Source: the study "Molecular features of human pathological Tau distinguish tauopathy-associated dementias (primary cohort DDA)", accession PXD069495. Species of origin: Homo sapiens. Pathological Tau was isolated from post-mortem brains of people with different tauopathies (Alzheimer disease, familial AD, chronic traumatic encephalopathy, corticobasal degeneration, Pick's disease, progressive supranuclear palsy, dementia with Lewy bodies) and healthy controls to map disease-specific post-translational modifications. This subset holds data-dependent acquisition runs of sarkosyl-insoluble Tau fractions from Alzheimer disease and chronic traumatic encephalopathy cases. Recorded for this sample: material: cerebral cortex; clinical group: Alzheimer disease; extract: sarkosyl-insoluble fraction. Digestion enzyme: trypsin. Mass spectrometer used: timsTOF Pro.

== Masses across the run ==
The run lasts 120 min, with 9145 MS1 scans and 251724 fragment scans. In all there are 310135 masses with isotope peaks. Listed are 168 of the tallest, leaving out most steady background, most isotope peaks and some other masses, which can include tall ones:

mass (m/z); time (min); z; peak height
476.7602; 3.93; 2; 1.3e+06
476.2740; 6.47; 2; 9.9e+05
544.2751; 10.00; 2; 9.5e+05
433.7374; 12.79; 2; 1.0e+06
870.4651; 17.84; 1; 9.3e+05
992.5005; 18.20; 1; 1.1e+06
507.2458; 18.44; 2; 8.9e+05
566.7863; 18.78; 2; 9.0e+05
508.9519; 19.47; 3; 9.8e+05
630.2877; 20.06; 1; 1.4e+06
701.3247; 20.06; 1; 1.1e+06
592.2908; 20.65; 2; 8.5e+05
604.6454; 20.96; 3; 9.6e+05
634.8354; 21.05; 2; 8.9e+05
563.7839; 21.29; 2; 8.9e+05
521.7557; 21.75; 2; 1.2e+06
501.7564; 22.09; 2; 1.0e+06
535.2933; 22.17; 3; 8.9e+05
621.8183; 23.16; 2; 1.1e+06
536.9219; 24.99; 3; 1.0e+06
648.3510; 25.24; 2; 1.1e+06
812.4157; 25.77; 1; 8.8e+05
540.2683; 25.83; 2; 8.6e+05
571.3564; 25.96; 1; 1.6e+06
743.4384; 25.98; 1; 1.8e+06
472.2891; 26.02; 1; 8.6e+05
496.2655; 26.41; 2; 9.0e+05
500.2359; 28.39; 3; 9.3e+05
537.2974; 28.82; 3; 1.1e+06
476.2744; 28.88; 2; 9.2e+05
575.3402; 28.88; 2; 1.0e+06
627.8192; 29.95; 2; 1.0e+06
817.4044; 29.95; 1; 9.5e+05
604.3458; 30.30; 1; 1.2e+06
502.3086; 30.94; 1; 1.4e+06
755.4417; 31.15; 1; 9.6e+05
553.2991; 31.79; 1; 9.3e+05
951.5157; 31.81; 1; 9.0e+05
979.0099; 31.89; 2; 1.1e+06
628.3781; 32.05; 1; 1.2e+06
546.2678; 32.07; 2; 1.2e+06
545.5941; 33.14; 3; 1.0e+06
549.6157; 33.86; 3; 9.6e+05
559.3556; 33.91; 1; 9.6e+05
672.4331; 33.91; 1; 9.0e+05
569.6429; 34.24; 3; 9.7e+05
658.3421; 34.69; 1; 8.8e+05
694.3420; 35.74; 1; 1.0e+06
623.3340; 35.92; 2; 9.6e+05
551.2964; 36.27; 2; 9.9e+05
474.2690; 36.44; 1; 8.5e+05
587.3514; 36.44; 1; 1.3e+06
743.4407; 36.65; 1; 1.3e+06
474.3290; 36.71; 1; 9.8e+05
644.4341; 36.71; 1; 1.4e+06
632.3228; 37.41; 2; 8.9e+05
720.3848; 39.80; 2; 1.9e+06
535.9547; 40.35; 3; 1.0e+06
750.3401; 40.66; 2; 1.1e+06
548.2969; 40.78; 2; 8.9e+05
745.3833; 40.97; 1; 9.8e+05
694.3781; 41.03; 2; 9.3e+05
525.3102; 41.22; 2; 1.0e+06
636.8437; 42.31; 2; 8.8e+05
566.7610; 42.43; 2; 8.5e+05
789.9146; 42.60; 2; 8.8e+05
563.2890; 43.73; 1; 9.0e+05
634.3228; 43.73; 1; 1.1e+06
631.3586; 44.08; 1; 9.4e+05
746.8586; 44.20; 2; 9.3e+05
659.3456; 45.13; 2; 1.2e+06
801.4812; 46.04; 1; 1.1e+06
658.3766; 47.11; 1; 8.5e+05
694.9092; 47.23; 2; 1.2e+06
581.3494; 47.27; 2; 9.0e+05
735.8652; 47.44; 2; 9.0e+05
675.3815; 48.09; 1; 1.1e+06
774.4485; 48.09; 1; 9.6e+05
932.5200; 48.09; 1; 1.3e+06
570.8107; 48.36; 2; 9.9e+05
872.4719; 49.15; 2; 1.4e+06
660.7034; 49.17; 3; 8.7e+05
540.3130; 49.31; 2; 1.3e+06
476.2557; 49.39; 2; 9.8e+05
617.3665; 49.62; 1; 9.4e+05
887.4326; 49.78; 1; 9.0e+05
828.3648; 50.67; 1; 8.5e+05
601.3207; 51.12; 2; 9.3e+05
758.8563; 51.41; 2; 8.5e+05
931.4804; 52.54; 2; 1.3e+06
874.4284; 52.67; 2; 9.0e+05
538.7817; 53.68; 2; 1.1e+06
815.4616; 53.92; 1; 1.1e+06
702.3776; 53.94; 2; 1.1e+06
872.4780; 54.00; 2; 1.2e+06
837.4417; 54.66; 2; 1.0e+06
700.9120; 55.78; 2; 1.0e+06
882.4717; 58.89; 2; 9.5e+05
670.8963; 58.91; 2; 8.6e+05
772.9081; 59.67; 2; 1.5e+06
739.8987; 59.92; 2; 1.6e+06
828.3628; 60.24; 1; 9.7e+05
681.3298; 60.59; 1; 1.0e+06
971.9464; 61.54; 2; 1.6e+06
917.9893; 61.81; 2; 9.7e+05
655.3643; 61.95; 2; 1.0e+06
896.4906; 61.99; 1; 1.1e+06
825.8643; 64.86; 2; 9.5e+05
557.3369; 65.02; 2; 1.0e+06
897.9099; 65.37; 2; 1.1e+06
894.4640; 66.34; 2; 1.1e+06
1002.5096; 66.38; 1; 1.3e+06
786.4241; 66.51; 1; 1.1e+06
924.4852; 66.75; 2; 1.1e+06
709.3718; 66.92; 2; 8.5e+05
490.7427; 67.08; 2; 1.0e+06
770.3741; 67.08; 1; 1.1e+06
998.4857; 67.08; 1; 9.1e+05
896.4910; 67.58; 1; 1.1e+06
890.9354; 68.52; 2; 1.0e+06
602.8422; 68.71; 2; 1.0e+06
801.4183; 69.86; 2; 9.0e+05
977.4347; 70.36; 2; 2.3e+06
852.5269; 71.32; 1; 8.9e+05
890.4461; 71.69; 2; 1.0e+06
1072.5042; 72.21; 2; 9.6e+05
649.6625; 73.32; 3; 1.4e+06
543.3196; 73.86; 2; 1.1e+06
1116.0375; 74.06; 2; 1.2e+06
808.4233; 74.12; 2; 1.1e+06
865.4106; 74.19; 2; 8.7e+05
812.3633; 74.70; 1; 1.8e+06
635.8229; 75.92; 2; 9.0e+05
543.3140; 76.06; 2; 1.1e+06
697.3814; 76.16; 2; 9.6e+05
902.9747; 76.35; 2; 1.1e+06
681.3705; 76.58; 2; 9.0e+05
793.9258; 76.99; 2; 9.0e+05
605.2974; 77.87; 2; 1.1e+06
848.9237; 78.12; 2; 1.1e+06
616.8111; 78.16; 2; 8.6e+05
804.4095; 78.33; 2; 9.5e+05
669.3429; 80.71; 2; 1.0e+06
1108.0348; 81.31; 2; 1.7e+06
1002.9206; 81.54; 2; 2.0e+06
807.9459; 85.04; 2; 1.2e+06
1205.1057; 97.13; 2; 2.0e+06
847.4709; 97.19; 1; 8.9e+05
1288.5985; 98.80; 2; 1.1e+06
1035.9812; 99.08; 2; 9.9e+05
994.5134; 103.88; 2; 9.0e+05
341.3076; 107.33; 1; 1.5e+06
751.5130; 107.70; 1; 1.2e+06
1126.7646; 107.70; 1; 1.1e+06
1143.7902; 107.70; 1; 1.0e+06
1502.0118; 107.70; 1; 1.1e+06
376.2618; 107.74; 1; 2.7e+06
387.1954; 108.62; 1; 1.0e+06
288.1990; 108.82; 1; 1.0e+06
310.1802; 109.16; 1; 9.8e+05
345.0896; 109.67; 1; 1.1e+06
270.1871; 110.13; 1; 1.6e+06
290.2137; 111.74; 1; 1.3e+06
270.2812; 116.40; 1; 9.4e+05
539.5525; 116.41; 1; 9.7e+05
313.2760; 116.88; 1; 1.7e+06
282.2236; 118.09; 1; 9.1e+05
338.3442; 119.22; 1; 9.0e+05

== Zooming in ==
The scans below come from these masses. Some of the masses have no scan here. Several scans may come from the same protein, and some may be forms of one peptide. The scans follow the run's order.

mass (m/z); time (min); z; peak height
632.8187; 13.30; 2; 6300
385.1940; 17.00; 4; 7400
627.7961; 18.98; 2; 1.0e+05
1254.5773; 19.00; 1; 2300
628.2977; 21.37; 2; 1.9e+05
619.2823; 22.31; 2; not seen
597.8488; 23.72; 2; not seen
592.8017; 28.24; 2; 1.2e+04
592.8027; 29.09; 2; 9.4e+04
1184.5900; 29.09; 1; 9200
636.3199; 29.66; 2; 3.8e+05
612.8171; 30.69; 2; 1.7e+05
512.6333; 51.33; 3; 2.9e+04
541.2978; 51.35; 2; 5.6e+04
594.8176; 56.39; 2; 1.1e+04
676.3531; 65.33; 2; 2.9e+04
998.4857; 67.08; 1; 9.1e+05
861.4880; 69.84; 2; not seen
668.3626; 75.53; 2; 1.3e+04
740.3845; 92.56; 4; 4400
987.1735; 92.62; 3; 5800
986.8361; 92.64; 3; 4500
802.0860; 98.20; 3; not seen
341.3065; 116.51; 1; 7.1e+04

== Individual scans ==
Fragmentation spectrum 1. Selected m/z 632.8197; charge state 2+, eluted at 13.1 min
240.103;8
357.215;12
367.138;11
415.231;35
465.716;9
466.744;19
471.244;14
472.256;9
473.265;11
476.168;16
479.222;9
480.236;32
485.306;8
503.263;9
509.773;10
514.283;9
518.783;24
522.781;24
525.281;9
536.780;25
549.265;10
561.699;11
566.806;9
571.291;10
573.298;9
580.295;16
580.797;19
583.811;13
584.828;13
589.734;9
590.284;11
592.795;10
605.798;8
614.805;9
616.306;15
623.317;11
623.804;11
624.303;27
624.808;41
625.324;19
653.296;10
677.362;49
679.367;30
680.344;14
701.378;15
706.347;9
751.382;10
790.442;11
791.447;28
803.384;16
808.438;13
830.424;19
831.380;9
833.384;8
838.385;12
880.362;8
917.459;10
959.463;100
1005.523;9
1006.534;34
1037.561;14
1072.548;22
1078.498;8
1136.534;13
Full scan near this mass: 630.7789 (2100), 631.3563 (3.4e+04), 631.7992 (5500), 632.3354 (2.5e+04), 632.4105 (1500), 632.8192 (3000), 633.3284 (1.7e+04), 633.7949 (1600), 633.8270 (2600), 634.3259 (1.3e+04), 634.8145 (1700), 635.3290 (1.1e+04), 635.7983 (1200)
Best hit: KLN(deam)KTDEEISS
P(correct): 98%
From: Syntaxin-binding protein 1 (STXBP1, P61764)
Ions assigned:
1136.534: y10+
357.215: b3+
485.306: b4+
701.378: b6+
830.424: b7+
959.463: b8+
480.236: b8++
1072.548: b9+
536.780: b9++
580.295: b10++
571.291: b10-H2O++
623.804: p-H2O++
624.303: p-NH3++
580.797: b10++ iso1
624.808: p-NH3++ iso1

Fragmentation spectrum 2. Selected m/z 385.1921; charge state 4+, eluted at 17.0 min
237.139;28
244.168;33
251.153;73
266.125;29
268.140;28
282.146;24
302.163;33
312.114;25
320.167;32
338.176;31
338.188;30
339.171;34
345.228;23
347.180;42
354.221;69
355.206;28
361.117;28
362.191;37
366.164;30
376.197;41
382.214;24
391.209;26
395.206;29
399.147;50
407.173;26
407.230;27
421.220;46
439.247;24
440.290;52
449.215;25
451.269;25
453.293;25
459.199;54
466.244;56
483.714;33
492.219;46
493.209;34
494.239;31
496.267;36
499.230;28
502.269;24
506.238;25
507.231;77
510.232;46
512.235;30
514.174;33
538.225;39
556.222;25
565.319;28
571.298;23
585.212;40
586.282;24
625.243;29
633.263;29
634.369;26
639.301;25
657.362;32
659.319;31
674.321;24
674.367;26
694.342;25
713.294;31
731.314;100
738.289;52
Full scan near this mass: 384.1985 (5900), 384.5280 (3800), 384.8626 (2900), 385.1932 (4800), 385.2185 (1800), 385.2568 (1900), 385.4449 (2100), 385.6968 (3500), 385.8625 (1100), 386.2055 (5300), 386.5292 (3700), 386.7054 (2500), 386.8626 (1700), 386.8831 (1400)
Best hit: SLHQVEISHC(pam)DAK
P(correct): 99%
From: Nischarin (NISCH, Q9Y2I1)
Ions assigned:
507.231: y4+
731.314: y6+
366.164: y6++
282.146: y7+++
338.188: b3+
466.244: b4+
565.319: b5+
694.342: b6+
713.294: y6-H2O+
320.167: b3-H2O+
449.215: b4-NH3+
339.171: b6-NH3++
399.147: SHC(pam) internal
494.239: HQVE internal
512.235: ISHC(pam) internal
514.174: SHC(pam)D internal

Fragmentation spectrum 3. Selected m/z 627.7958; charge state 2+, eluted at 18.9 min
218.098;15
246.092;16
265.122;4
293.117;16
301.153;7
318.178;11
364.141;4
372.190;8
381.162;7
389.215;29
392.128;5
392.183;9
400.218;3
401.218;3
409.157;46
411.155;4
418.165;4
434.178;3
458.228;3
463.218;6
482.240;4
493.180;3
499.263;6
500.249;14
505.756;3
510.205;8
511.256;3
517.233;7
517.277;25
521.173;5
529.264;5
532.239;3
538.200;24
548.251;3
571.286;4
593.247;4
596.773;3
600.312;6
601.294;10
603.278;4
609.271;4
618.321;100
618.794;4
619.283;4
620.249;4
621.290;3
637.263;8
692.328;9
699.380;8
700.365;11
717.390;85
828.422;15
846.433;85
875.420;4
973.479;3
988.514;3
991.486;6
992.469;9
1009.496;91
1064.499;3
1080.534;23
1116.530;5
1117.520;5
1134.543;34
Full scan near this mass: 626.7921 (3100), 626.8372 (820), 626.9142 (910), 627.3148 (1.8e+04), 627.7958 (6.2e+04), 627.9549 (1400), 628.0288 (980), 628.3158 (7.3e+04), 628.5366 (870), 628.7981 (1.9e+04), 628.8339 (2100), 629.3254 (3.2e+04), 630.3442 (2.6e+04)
Best hit: C(pam)AYEVTQANGK
P(correct): 99%
From: Syntaxin-binding protein 1 (STXBP1, P61764)
Ions assigned:
318.178: y3+
389.215: y4+
517.277: y5+
618.321: y6+
717.390: y7+
846.433: y8+
1009.496: y9+
1080.534: y10+
246.092: b2+
409.157: b3+
538.200: b4+
637.263: b5+
301.153: y3-NH3+
372.190: y4-NH3+
500.249: y5-NH3+
600.312: y6-H2O+
601.294: y6-NH3+
699.380: y7-H2O+
700.365: y7-NH3+
828.422: y8-H2O+
991.486: y9-H2O+
992.469: y9-NH3+
218.098: a2+
381.162: a3+
510.205: a4+
609.271: a5+
618.794: p-H2O++
619.283: p-NH3++
392.183: YEV internal
400.218: VTQA internal
458.228: EVTQ internal
463.218: AYEV internal

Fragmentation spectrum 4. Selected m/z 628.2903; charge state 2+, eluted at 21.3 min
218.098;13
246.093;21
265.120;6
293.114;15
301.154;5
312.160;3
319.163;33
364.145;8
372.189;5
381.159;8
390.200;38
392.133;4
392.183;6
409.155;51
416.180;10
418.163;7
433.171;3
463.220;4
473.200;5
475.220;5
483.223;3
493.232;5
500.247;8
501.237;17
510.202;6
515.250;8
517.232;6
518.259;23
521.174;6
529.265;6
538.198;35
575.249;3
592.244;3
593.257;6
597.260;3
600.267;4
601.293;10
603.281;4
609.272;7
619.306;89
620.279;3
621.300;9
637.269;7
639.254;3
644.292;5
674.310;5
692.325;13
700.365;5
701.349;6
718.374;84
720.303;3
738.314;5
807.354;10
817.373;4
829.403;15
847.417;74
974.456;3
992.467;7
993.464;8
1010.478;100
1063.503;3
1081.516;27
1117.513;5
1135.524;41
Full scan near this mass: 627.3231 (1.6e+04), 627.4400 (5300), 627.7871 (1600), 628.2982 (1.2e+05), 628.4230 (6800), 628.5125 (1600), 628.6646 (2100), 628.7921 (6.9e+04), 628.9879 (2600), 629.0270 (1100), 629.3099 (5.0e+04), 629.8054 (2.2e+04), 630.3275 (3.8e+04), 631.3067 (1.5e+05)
Against scan 3, the neutral mass is about 0.99 Da heavier. Recurring here: scan 3's b2+, b3+, b4+ and b5+. Moved by the same mass: that scan's y3+ to 319.163, y4+ to 390.200, y5+ to 518.259, y6+ to 619.306, y7+ to 718.374.
Best hit: C(pam)AYEVTQAN(deam)GK
P(correct): 95%
From: Syntaxin-binding protein 1 (STXBP1, P61764)
Ions assigned:
319.163: y3+
390.200: y4+
518.259: y5+
619.306: y6+
718.374: y7+
847.417: y8+
1010.478: y9+
1081.516: y10+
246.093: b2+
409.155: b3+
538.198: b4+
637.269: b5+
738.314: b6+
372.189: y4-H2O+
501.237: y5-NH3+
601.293: y6-H2O+
301.154: y6-H2O++
700.365: y7-H2O+
701.349: y7-NH3+
829.403: y8-H2O+
992.467: y9-H2O+
993.464: y9-NH3+
1063.503: y10-H2O+
720.303: b6-H2O+
218.098: a2+
381.159: a3+
510.202: a4+
609.272: a5+
265.120: YE-CO internal
293.114: YE internal
392.183: YEV internal
416.180: TQAN(deam) internal
463.220: AYEV internal
493.232: YEVT internal

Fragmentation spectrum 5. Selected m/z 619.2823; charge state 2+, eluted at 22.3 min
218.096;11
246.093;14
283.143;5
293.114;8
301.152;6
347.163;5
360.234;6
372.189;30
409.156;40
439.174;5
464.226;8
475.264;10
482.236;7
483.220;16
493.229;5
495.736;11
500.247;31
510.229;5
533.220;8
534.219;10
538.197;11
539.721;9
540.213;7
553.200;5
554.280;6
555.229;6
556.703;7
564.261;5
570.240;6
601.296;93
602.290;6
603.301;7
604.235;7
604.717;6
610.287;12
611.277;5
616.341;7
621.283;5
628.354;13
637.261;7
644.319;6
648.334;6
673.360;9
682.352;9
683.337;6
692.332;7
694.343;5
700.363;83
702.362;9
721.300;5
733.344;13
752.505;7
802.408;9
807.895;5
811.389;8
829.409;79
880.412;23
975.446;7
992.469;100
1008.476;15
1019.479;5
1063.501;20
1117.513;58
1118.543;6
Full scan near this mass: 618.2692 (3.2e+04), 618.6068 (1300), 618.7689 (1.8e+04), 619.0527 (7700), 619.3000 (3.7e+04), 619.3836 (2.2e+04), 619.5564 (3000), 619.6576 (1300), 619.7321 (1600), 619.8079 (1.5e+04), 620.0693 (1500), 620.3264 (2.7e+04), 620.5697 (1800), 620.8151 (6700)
Relative to scan 3, the neutral mass is about 17.03 Da lighter. Recurring here: that scan's b2+, b3+, b4+ and b5+. Moved by the same mass: that scan's y3+ to 301.152, y4+ to 372.189, y5+ to 500.247, y6+ to 601.296, y7+ to 700.363.
Best hit: C(pam)AYEVTQAN(-nh3)GK
P(correct): 70%
From: Syntaxin-binding protein 1 (STXBP1, P61764), if the peptide is right
Ions assigned:
301.152: y3+
372.189: y4+
500.247: y5+
601.296: y6+
700.363: y7+
829.409: y8+
992.469: y9+
1063.501: y10+
246.093: b2+
409.156: b3+
538.197: b4+
637.261: b5+
283.143: y3-H2O+
483.220: y5-NH3+
682.352: y7-H2O+
683.337: y7-NH3+
811.389: y8-H2O+
975.446: y9-NH3+
218.096: a2+
293.114: YE internal
493.229: YEVT internal

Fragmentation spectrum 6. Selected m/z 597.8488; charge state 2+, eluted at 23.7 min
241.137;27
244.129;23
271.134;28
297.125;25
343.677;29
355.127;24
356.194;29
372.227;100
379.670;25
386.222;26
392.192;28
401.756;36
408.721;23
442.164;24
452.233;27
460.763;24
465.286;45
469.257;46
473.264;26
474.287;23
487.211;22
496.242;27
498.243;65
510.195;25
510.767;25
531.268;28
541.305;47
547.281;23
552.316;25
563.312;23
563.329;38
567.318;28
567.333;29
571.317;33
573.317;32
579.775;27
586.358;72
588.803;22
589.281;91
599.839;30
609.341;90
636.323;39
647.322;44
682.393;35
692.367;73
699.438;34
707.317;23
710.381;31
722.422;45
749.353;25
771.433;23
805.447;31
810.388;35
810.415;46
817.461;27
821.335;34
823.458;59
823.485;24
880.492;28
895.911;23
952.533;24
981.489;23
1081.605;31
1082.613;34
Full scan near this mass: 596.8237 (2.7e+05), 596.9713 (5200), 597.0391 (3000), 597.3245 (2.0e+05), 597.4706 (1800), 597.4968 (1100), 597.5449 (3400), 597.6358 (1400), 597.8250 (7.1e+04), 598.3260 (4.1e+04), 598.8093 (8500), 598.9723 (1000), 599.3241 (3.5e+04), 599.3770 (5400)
Best hit: IGSTHILTPQK
P(correct): 99%
From: Syntaxin-binding protein 1 (STXBP1, P61764)
Ions assigned:
372.227: y3+
473.264: y4+
586.358: y5+
699.438: y6+
1081.605: y10+
541.305: y10++
496.242: b5+
609.341: b6+
722.422: b7+
823.458: b8+
460.763: b9++
805.447: b8-H2O+
465.286: THIL internal
1082.613: y10+ iso1

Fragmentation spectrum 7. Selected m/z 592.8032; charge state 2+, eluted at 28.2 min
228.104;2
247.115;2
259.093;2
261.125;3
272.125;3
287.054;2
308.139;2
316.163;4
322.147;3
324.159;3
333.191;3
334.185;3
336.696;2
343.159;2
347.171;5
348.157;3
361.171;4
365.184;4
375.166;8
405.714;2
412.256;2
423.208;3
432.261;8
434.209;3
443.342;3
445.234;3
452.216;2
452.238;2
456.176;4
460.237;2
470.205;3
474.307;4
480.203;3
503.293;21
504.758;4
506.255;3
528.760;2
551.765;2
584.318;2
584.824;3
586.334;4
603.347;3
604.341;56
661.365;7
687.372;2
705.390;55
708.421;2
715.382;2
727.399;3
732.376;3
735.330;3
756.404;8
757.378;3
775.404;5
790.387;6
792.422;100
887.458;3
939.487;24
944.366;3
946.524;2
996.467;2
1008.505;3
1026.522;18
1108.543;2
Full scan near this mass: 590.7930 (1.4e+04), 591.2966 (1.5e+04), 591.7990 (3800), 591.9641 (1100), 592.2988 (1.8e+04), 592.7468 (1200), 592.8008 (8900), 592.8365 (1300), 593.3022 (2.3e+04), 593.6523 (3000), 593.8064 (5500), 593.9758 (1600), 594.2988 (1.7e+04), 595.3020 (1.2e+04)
Best hit: SASFSTTAVSAR
P(correct): 99%
From: Syntaxin-binding protein 1 (STXBP1, P61764)
Ions assigned:
333.191: y3+
432.261: y4+
503.293: y5+
604.341: y6+
705.390: y7+
792.422: y8+
939.487: y9+
1026.522: y10+
316.163: y3-NH3+
586.334: y6-H2O+
687.372: y7-H2O+
1008.505: y10-H2O+
504.758: y10-H2O++
375.166: b4-H2O+
735.330: b8-H2O+
361.171: STTA internal

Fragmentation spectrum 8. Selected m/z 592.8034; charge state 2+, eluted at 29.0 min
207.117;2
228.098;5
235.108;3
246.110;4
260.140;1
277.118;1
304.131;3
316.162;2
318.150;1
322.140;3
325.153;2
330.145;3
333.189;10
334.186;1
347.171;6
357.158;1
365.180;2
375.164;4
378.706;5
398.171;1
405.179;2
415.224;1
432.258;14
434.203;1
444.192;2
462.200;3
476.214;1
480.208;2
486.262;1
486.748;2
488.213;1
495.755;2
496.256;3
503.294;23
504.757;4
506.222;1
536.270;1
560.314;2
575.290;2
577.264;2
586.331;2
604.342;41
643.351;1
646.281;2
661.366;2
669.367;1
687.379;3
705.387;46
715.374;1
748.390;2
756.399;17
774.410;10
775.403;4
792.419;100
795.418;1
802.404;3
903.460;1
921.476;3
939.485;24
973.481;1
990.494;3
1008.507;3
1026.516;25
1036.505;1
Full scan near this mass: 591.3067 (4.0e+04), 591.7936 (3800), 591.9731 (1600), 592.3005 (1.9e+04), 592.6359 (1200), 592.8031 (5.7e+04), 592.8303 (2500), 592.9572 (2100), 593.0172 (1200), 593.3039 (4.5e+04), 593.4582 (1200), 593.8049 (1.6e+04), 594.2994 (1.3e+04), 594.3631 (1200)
The same precursor as scan 7. Recurring here: scan 7's y3+, y4+, y5+, y6+, y7+, y8+, y9+ and y10+.
Best hit: SASFSTTAVSAR
P(correct): 99%
From: Syntaxin-binding protein 1 (STXBP1, P61764)
Ions assigned:
333.189: y3+
432.258: y4+
503.294: y5+
604.342: y6+
705.387: y7+
792.419: y8+
939.485: y9+
1026.516: y10+
246.110: b3+
480.208: b5+
316.162: y3-NH3+
415.224: y4-NH3+
486.262: y5-NH3+
586.331: y6-H2O+
687.379: y7-H2O+
774.410: y8-H2O+
775.403: y8-NH3+
921.476: y9-H2O+
1008.507: y10-H2O+
504.757: y10-H2O++
228.098: b3-H2O+
375.164: b4-H2O+
462.200: b5-H2O+
235.108: SF internal
304.131: SFS-H2O internal
322.140: SFS internal

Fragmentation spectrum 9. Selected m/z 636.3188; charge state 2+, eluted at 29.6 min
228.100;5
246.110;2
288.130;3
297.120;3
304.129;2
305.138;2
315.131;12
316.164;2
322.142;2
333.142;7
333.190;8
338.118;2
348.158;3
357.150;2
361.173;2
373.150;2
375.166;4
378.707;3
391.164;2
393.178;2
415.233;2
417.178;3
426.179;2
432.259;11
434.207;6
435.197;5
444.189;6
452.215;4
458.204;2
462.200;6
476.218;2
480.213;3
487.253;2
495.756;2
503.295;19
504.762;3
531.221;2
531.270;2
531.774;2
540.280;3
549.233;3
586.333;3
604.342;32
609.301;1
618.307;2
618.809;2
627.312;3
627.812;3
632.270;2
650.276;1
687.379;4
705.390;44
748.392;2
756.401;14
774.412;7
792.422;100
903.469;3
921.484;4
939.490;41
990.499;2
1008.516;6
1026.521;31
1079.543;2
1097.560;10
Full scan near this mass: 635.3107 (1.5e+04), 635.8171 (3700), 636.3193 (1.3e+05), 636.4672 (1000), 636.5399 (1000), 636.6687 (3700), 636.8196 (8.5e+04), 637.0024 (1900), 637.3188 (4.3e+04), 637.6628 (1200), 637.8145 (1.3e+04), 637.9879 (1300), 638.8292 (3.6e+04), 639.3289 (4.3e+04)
Against scan 8, this peptide measures about 87.03 Da heavier. The peaks in common include that scan's y3+, y4+, y5+, y6+, y7+, y8+, y9+ and y10+. Shifted by that mass: that scan's b3+ to 333.142 (b4+ here).
Best hit: SSASFSTTAVSAR
P(correct): 99%
From: Syntaxin-binding protein 1 (STXBP1, P61764)
Ions assigned:
333.190: y3+
432.259: y4+
503.295: y5+
604.342: y6+
705.390: y7+
792.422: y8+
939.490: y9+
1026.521: y10+
1097.560: y11+
246.110: b3+
333.142: b4+
480.213: b5+
316.164: y3-NH3+
415.233: y4-NH3+
586.333: y6-H2O+
687.379: y7-H2O+
774.412: y8-H2O+
921.484: y9-H2O+
1008.516: y10-H2O+
504.762: y10-H2O++
1079.543: y11-H2O+
540.280: y11-H2O++
228.100: b3-H2O+
315.131: b4-H2O+
462.200: b5-H2O+
549.233: b6-H2O+
650.276: b7-H2O+
452.215: a5+
627.312: p-H2O++
304.129: SFS-H2O internal
322.142: SFS internal
361.173: STTA internal
393.178: SASF internal
627.812: p-H2O++ iso1

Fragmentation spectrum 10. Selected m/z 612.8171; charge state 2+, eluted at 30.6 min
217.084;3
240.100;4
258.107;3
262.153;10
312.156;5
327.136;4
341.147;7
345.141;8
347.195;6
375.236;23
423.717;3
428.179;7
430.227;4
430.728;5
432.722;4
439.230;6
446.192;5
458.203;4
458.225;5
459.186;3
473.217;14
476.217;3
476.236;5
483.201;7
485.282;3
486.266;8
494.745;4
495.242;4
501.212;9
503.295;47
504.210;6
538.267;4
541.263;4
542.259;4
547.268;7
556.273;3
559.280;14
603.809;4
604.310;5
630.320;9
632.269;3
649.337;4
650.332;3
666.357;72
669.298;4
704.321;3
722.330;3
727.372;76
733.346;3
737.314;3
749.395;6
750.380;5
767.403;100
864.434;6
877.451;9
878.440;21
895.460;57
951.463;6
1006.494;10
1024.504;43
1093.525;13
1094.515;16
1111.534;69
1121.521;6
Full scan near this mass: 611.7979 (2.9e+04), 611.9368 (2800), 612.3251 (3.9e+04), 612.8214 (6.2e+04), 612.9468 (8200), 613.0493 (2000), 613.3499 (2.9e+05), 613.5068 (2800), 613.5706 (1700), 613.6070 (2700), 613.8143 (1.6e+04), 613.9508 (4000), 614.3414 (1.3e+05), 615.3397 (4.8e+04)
Best hit: ISEQTYQLSR
P(correct): 99%
From: Syntaxin-binding protein 1 (STXBP1, P61764)
Ions assigned:
262.153: y2+
375.236: y3+
503.295: y4+
666.357: y5+
767.403: y6+
895.460: y7+
1024.504: y8+
1111.534: y9+
556.273: y9++
458.225: b4+
559.280: b5+
722.330: b6+
485.282: y4-H2O+
486.266: y4-NH3+
649.337: y5-NH3+
749.395: y6-H2O+
750.380: y6-NH3+
877.451: y7-H2O+
878.440: y7-NH3+
439.230: y7-H2O++
1006.494: y8-H2O+
1093.525: y9-H2O+
1094.515: y9-NH3+
547.268: y9-H2O++
312.156: b3-H2O+
541.263: b5-H2O+
704.321: b6-H2O+
430.227: a4+
603.809: p-H2O++
604.310: p-NH3++
217.084: SE internal
240.100: EQ-H2O internal
258.107: EQ internal
345.141: SEQ internal
446.192: SEQT internal

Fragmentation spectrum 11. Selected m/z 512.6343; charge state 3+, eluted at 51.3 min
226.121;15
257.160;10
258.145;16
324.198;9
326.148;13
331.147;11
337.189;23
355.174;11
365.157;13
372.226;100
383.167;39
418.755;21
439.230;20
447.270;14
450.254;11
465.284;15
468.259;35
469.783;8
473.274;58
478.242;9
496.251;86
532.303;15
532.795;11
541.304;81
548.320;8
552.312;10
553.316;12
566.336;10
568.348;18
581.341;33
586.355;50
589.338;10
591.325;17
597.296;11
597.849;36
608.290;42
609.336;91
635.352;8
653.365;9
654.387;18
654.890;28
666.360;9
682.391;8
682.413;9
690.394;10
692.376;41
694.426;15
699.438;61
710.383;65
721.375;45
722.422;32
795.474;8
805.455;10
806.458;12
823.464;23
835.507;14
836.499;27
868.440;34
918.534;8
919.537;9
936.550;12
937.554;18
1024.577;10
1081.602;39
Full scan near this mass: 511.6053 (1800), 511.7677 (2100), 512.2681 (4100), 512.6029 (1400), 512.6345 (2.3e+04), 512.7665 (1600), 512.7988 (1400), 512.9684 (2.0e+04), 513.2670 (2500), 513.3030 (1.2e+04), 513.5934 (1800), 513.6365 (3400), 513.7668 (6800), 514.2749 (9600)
Against scan 6, this peptide measures about 341.20 Da heavier. The peaks in common include scan 6's y3+, y4+, y5+, y6+, y10+ and y10++.
Best hit: EVLIGSTHILTPQK
P(correct): 99%
From: Syntaxin-binding protein 1 (STXBP1, P61764)
Ions assigned:
372.226: y3+
473.274: y4+
586.355: y5+
699.438: y6+
836.499: y7+
418.755: y7++
937.554: y8+
1024.577: y9+
1081.602: y10+
541.304: y10++
597.849: y11++
654.387: y12++
532.303: b10++
257.160: y2-H2O+
258.145: y2-NH3+
568.348: y5-H2O+
682.413: y6-NH3+
919.537: y8-H2O+
532.795: y10-NH3++
589.338: y11-NH3++
324.198: b3-H2O+
326.148: STH internal
383.167: GSTH internal
439.230: STHI internal
465.284: THIL internal
654.890: y12++ iso1

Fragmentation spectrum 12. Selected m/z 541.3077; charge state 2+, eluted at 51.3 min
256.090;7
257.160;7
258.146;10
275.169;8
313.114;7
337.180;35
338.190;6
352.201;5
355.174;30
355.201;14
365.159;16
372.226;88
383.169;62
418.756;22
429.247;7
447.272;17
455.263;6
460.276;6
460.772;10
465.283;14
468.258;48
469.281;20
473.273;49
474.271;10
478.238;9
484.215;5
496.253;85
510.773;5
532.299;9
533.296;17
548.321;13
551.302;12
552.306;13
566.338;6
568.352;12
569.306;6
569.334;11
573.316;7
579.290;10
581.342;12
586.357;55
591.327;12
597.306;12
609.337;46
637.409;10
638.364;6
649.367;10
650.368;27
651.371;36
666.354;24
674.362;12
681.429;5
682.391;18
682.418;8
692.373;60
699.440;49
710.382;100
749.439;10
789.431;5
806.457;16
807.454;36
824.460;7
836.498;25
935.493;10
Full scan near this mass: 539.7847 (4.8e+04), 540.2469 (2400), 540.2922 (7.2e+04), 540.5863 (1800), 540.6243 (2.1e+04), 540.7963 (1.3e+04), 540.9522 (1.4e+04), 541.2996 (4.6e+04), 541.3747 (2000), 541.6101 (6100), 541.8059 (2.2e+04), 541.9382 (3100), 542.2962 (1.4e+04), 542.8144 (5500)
Compared with scan 6, this peptide measures about 113.08 Da lighter. Shared peaks include that scan's y3+, y4+, y5+ and y6+. Shifted by that mass: scan 6's b5+ to 383.169 (b4+ here), b6+ to 496.253 (b5+ here), b7+ to 609.337 (b6+ here), b8+ to 710.382 (b7+ here).
Best hit: GSTHILTPQK
P(correct): 99%
From: Syntaxin-binding protein 1 (STXBP1, P61764)
Ions assigned:
275.169: y2+
372.226: y3+
473.273: y4+
586.357: y5+
699.440: y6+
836.498: y7+
418.756: y7++
469.281: y8++
383.169: b4+
496.253: b5+
609.337: b6+
710.382: b7+
935.493: b9+
468.258: b9++
257.160: y2-H2O+
258.146: y2-NH3+
355.201: y3-NH3+
455.263: y4-H2O+
568.352: y5-H2O+
569.334: y5-NH3+
681.429: y6-H2O+
682.418: y6-NH3+
460.276: y8-H2O++
460.772: y8-NH3++
365.159: b4-H2O+
478.238: b5-H2O+
591.327: b6-H2O+
692.373: b7-H2O+
789.431: b8-H2O+
355.174: a4+
581.342: a6+
682.391: a7+
532.299: p-H2O++
352.201: THI internal
465.283: THIL internal

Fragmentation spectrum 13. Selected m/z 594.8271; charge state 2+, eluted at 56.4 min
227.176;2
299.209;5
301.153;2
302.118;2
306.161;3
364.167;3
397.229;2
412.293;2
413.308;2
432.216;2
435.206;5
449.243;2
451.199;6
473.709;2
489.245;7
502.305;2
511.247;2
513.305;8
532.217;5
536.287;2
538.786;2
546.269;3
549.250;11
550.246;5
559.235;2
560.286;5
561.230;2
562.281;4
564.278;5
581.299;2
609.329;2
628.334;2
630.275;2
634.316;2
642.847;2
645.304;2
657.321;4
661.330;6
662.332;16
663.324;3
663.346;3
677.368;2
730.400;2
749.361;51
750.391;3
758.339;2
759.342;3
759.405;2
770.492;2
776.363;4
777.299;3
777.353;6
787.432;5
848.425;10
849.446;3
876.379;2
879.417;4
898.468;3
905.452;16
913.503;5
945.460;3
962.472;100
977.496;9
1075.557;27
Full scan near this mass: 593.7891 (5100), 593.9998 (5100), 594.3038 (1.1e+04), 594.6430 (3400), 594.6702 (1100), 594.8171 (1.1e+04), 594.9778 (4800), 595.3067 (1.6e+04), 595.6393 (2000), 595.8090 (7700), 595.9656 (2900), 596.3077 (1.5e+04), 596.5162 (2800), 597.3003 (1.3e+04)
Best hit: ILGGVSLNEMR
P(correct): 99%
From: Syntaxin-binding protein 1 (STXBP1, P61764)
Ions assigned:
306.161: y2+
435.206: y3+
549.250: y4+
662.332: y5+
749.361: y6+
848.425: y7+
905.452: y8+
962.472: y9+
1075.557: y10+
227.176: b2+
532.217: y4-NH3+
645.304: y5-NH3+
945.460: y9-NH3+
301.153: GGVS internal

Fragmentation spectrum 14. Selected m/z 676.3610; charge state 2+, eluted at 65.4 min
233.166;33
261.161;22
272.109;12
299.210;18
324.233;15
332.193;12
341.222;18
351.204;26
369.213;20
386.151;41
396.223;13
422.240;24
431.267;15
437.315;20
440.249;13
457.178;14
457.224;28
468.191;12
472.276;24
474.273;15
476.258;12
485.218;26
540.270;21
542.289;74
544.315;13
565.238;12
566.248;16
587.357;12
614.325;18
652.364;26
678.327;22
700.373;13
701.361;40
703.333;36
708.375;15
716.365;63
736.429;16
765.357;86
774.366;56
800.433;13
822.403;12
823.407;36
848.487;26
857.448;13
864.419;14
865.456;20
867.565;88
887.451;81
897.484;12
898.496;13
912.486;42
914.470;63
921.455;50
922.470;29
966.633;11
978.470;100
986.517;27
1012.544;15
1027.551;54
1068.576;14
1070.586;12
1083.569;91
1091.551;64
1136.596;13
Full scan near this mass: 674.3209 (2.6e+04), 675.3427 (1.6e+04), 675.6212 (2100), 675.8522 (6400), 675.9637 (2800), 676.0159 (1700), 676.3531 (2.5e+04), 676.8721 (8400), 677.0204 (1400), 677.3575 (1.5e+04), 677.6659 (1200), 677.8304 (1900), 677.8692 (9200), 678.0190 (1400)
Best hit: FILGGVSLNEM(ox)R
P(correct): 99%
From: Syntaxin-binding protein 1 (STXBP1, P61764)
Ions assigned:
565.238: y4+
678.327: y5+
765.357: y6+
864.419: y7+
921.455: y8+
978.470: y9+
1091.551: y10+
261.161: b2+
431.267: b4+
587.357: b6+
614.325: y5-CH4SO+
701.361: y6-CH4SO+
800.433: y7-CH4SO+
857.448: y8-CH4SO+
914.470: y9-CH4SO+
1027.551: y10-CH4SO+
1012.544: b10-H2O+
233.166: a2+
341.222: ILGG internal

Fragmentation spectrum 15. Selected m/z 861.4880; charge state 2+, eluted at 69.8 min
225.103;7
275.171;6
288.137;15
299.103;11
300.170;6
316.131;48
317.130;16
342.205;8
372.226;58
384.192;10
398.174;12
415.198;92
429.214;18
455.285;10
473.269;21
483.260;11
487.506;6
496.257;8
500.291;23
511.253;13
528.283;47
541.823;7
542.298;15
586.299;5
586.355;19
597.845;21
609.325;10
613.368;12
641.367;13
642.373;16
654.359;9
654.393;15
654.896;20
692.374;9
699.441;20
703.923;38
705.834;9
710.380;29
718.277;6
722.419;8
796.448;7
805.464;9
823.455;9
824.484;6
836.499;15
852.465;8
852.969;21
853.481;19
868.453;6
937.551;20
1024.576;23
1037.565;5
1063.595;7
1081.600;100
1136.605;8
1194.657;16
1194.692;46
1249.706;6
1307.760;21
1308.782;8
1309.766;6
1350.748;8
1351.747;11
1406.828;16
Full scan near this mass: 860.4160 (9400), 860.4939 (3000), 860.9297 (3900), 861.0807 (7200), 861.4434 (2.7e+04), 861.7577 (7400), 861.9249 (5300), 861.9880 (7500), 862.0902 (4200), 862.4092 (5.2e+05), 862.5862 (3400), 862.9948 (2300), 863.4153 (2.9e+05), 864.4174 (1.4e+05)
Relative to scan 11, the neutral mass is about 186.08 Da heavier. The peaks in common include scan 11's y5+, y6+, y7+, y8+, y9+, y10+, y11++ and y12++.
Best hit: WEVLIGSTHILTPQK
P(correct): 99%
From: Syntaxin-binding protein 1 (STXBP1, P61764)
Ions assigned:
275.171: y2+
372.226: y3+
473.269: y4+
586.355: y5+
699.441: y6+
836.499: y7+
937.551: y8+
1024.576: y9+
1081.600: y10+
1194.692: y11+
597.845: y11++
1307.760: y12+
654.393: y12++
1406.828: y13+
703.923: y13++
316.131: b2+
415.198: b3+
528.283: b4+
641.367: b5+
1136.605: b10+
1249.706: b11+
1350.748: b12+
1063.595: y10-H2O+
868.453: b8-H2O+
288.137: a2+
500.291: a4+
613.368: a5+
852.465: p-H2O++
852.969: p-NH3++
342.205: EVL internal
455.285: EVLI internal
654.896: y12++ iso1
1351.747: b12+ iso1

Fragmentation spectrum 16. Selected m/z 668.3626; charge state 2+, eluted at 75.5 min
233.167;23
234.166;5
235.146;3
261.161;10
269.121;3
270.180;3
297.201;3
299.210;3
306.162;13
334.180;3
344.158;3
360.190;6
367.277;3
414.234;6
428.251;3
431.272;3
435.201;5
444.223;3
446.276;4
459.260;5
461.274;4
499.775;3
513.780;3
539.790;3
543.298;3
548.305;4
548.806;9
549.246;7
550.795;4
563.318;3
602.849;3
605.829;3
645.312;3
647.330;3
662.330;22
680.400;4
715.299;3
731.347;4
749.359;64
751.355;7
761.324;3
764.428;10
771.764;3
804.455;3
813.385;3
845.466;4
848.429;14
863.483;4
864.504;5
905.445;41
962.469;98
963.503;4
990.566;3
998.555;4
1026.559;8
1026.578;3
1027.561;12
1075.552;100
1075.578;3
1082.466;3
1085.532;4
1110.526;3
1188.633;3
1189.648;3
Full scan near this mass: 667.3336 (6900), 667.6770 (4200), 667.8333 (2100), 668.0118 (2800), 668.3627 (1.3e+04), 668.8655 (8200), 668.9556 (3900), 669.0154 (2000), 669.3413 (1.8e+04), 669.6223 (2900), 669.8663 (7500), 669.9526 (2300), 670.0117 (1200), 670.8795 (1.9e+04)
Against scan 14, this peptide measures about 16.00 Da lighter. Shared peaks include that scan's b2+ and b4+. Moved by the same mass: scan 14's y4+ to 549.246, y5+ to 662.330, y6+ to 749.359, y7+ to 848.429, y8+ to 905.445.
Best hit: FILGGVSLNEMR
P(correct): 99%
From: Syntaxin-binding protein 1 (STXBP1, P61764)
Ions assigned:
306.162: y2+
435.201: y3+
549.246: y4+
662.330: y5+
749.359: y6+
848.429: y7+
905.445: y8+
962.469: y9+
1075.552: y10+
1188.633: y11+
261.161: b2+
431.272: b4+
645.312: y5-NH3+
731.347: y6-H2O+
444.223: y8-H2O++
233.167: a2+
414.234: VSLN internal

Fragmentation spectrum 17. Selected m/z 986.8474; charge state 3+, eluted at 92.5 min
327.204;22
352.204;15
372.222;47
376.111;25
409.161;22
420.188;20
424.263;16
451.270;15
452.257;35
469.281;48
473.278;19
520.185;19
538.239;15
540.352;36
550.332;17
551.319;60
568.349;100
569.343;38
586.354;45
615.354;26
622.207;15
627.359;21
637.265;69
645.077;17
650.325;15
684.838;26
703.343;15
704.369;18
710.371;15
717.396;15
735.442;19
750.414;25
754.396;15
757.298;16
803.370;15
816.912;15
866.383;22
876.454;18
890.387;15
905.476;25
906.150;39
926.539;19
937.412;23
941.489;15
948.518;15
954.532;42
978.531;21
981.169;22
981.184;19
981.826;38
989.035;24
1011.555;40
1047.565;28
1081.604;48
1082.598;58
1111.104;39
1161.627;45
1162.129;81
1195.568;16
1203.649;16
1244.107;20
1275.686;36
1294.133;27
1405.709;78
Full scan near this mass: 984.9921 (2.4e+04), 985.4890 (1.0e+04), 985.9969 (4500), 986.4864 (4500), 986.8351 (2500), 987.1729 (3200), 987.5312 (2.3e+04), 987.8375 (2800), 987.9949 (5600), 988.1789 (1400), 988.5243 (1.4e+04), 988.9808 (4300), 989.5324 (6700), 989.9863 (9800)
Best hit: unassigned

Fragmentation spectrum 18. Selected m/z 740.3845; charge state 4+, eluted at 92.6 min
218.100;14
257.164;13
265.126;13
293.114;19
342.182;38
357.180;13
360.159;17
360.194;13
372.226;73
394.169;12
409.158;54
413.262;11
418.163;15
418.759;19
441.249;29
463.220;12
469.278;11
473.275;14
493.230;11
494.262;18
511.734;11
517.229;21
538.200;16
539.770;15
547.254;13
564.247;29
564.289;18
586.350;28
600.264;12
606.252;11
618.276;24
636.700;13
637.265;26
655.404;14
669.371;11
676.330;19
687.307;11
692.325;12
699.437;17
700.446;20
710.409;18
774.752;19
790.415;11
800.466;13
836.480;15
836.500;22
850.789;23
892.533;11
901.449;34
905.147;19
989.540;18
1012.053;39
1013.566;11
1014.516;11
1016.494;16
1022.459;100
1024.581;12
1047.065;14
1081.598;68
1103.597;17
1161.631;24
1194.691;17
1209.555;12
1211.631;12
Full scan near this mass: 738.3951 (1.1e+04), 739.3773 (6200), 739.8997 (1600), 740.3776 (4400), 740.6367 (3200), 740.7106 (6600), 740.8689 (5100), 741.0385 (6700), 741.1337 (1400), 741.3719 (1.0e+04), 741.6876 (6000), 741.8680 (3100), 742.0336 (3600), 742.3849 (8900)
Relative to scan 4, this peptide measures about 1702.94 Da heavier. Shared peaks include scan 4's b3+, b4+ and b5+.
Best hit: C(pam)AYEVTQAN(deam)GKWEVLIGSTHILTPQK
P(correct): 85%
From: Syntaxin-binding protein 1 (STXBP1, P61764)
Ions assigned:
372.226: y3+
473.275: y4+
586.350: y5+
699.437: y6+
836.500: y7+
418.759: y7++
469.278: y8++
1024.581: y9+
1081.598: y10+
1194.691: y11+
1047.065: y19++
1161.631: y21++
774.752: y21+++
850.789: y23+++
905.147: y24+++
409.158: b3+
538.200: b4+
637.265: b5+
257.164: y2-H2O+
463.220: AYEV internal
493.230: YEVT internal

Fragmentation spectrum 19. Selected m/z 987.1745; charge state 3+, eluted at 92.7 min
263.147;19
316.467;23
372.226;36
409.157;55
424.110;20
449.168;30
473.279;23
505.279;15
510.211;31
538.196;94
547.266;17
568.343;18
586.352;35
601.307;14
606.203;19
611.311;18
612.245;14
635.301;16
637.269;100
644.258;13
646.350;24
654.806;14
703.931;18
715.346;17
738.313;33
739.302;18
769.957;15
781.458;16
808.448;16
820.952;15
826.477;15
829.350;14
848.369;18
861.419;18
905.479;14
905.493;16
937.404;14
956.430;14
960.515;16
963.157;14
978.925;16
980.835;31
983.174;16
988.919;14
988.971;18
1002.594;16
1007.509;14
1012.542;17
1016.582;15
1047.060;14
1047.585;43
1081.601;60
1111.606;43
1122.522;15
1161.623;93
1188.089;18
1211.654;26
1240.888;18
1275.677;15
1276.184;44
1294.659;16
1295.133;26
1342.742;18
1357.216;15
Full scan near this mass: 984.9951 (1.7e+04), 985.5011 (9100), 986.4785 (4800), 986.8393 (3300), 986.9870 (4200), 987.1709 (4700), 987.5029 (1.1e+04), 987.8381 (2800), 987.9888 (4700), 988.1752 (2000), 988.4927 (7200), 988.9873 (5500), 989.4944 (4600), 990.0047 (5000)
Best hit: C(pam)AYEVTQAN(deam)GKWEVLIGSTHILTPQK with an M+1 precursor
P(correct): 90%
From: Syntaxin-binding protein 1 (STXBP1, P61764)
Ions assigned:
372.226: y3+
473.279: y4+
586.352: y5+
1081.601: y10+
703.931: y13++
1047.060: y19++
1161.623: y21++
1275.677: y23++
1357.216: y24++
409.157: b3+
538.196: b4+
637.269: b5+
738.313: b6+
937.404: b8+
568.343: y5-H2O+
848.369: b7-H2O+
980.835: p-H2O+++
1276.184: y23++ iso1

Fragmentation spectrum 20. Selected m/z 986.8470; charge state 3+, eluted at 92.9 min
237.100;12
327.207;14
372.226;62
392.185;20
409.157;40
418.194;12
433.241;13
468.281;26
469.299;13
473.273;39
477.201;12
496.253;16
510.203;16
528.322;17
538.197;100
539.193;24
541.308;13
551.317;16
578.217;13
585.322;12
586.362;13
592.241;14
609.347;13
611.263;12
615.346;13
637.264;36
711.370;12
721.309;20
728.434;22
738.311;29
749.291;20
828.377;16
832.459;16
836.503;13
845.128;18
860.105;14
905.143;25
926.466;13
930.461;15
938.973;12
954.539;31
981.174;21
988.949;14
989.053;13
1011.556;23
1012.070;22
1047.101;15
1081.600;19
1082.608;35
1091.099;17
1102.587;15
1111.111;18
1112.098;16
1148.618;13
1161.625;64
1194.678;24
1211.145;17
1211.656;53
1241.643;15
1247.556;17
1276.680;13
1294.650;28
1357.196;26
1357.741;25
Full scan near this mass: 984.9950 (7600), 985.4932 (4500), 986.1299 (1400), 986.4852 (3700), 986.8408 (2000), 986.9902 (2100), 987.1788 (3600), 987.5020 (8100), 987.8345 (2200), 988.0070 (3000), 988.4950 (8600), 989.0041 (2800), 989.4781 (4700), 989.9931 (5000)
The same neutral mass as scan 18, in a different charge state and at about the same time. Shared peaks include that scan's y3+, y4+, y5+, y7+, y10+, y11+, y21++ and y24+++.
Best hit: C(pam)AYEVTQAN(deam)GKWEVLIGSTHILTPQK
P(correct): 55%
From: Syntaxin-binding protein 1 (STXBP1, P61764), if the peptide is right
Ions assigned:
372.226: y3+
473.273: y4+
586.362: y5+
836.503: y7+
1081.600: y10+
541.308: y10++
1194.678: y11+
1011.556: y18++
1111.111: y20++
1161.625: y21++
1211.145: y22++
1357.196: y24++
905.143: y24+++
409.157: b3+
538.197: b4+
637.264: b5+
738.311: b6+
1102.587: y20-NH3++
930.461: b16-H2O++
510.203: a4+
981.174: p-NH3+++
392.185: YEV internal

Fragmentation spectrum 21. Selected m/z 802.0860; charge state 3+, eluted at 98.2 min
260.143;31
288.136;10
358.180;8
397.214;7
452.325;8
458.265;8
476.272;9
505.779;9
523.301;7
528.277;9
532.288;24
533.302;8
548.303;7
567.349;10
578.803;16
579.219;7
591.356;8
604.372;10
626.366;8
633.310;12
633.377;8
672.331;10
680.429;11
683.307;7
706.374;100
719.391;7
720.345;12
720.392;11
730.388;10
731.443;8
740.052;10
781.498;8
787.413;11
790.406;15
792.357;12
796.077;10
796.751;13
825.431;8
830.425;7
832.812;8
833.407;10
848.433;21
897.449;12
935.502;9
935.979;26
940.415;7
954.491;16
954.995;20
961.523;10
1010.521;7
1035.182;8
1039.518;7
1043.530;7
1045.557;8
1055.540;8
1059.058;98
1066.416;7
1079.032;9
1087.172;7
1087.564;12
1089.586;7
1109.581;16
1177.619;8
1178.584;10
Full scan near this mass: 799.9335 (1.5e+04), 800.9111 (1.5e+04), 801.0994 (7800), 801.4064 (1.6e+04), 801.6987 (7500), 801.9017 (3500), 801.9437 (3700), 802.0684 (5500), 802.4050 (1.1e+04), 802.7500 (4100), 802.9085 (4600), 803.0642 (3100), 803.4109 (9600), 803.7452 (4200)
Best hit: WTPIIKDIMEDTIEDKLDTK
P(correct): 99%
From: Syntaxin-binding protein 1 (STXBP1, P61764)
Ions assigned:
476.272: y4+
604.372: y5+
719.391: y6+
848.433: y7+
961.523: y8+
833.407: y14++
897.449: y15++
1010.521: y17++
1059.058: y18++
706.374: y18+++
1109.581: y19++
740.052: y19+++
288.136: b2+
1079.032: b18++
458.265: y4-H2O+
830.425: y7-H2O+
1045.557: y9-NH3+
260.143: a2+
796.077: p-H2O+++
452.325: PIIK internal
567.349: PIIKD internal

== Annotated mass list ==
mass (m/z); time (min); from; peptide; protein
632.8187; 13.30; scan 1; KLN(deam)KTDEEISS; STXBP1
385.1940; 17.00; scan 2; SLHQVEISHC(pam)DAK; NISCH
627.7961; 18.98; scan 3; C(pam)AYEVTQANGK; STXBP1
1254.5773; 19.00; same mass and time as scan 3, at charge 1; C(pam)AYEVTQANGK; STXBP1
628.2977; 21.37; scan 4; C(pam)AYEVTQAN(deam)GK; STXBP1
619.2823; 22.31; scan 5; C(pam)AYEVTQAN(-nh3)GK (uncertain); STXBP1, if the peptide is right
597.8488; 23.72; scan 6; IGSTHILTPQK; STXBP1
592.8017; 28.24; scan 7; SASFSTTAVSAR; STXBP1
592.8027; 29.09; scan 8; SASFSTTAVSAR; STXBP1
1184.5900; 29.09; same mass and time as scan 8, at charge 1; SASFSTTAVSAR; STXBP1
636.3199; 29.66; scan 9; SSASFSTTAVSAR; STXBP1
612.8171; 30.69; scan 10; ISEQTYQLSR; STXBP1
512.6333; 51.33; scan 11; EVLIGSTHILTPQK; STXBP1
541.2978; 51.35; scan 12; GSTHILTPQK; STXBP1
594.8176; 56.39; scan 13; ILGGVSLNEMR; STXBP1
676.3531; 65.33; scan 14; FILGGVSLNEM(ox)R; STXBP1
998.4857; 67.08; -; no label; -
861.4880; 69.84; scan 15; WEVLIGSTHILTPQK; STXBP1
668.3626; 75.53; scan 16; FILGGVSLNEMR; STXBP1
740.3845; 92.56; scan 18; C(pam)AYEVTQAN(deam)GKWEVLIGSTHILTPQK; STXBP1
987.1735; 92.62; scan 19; C(pam)AYEVTQAN(deam)GKWEVLIGSTHILTPQK with an M+1 precursor; STXBP1
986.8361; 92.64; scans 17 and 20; C(pam)AYEVTQAN(deam)GKWEVLIGSTHILTPQK (uncertain); STXBP1, if the peptide is right
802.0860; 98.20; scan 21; WTPIIKDIMEDTIEDKLDTK; STXBP1
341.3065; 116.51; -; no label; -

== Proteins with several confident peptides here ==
- Scans 1, 3, 4, 6, 7, 8, 9, 10, 11, 12, 13, 14, 15, 16, 18, 19 and 21: 13 peptides of Syntaxin-binding protein 1 (STXBP1, P61764). These scans cover residues 468-497, 506-518, 540-577 and 584-594 of its 594 residues. Scans 5 and 20 may belong here too.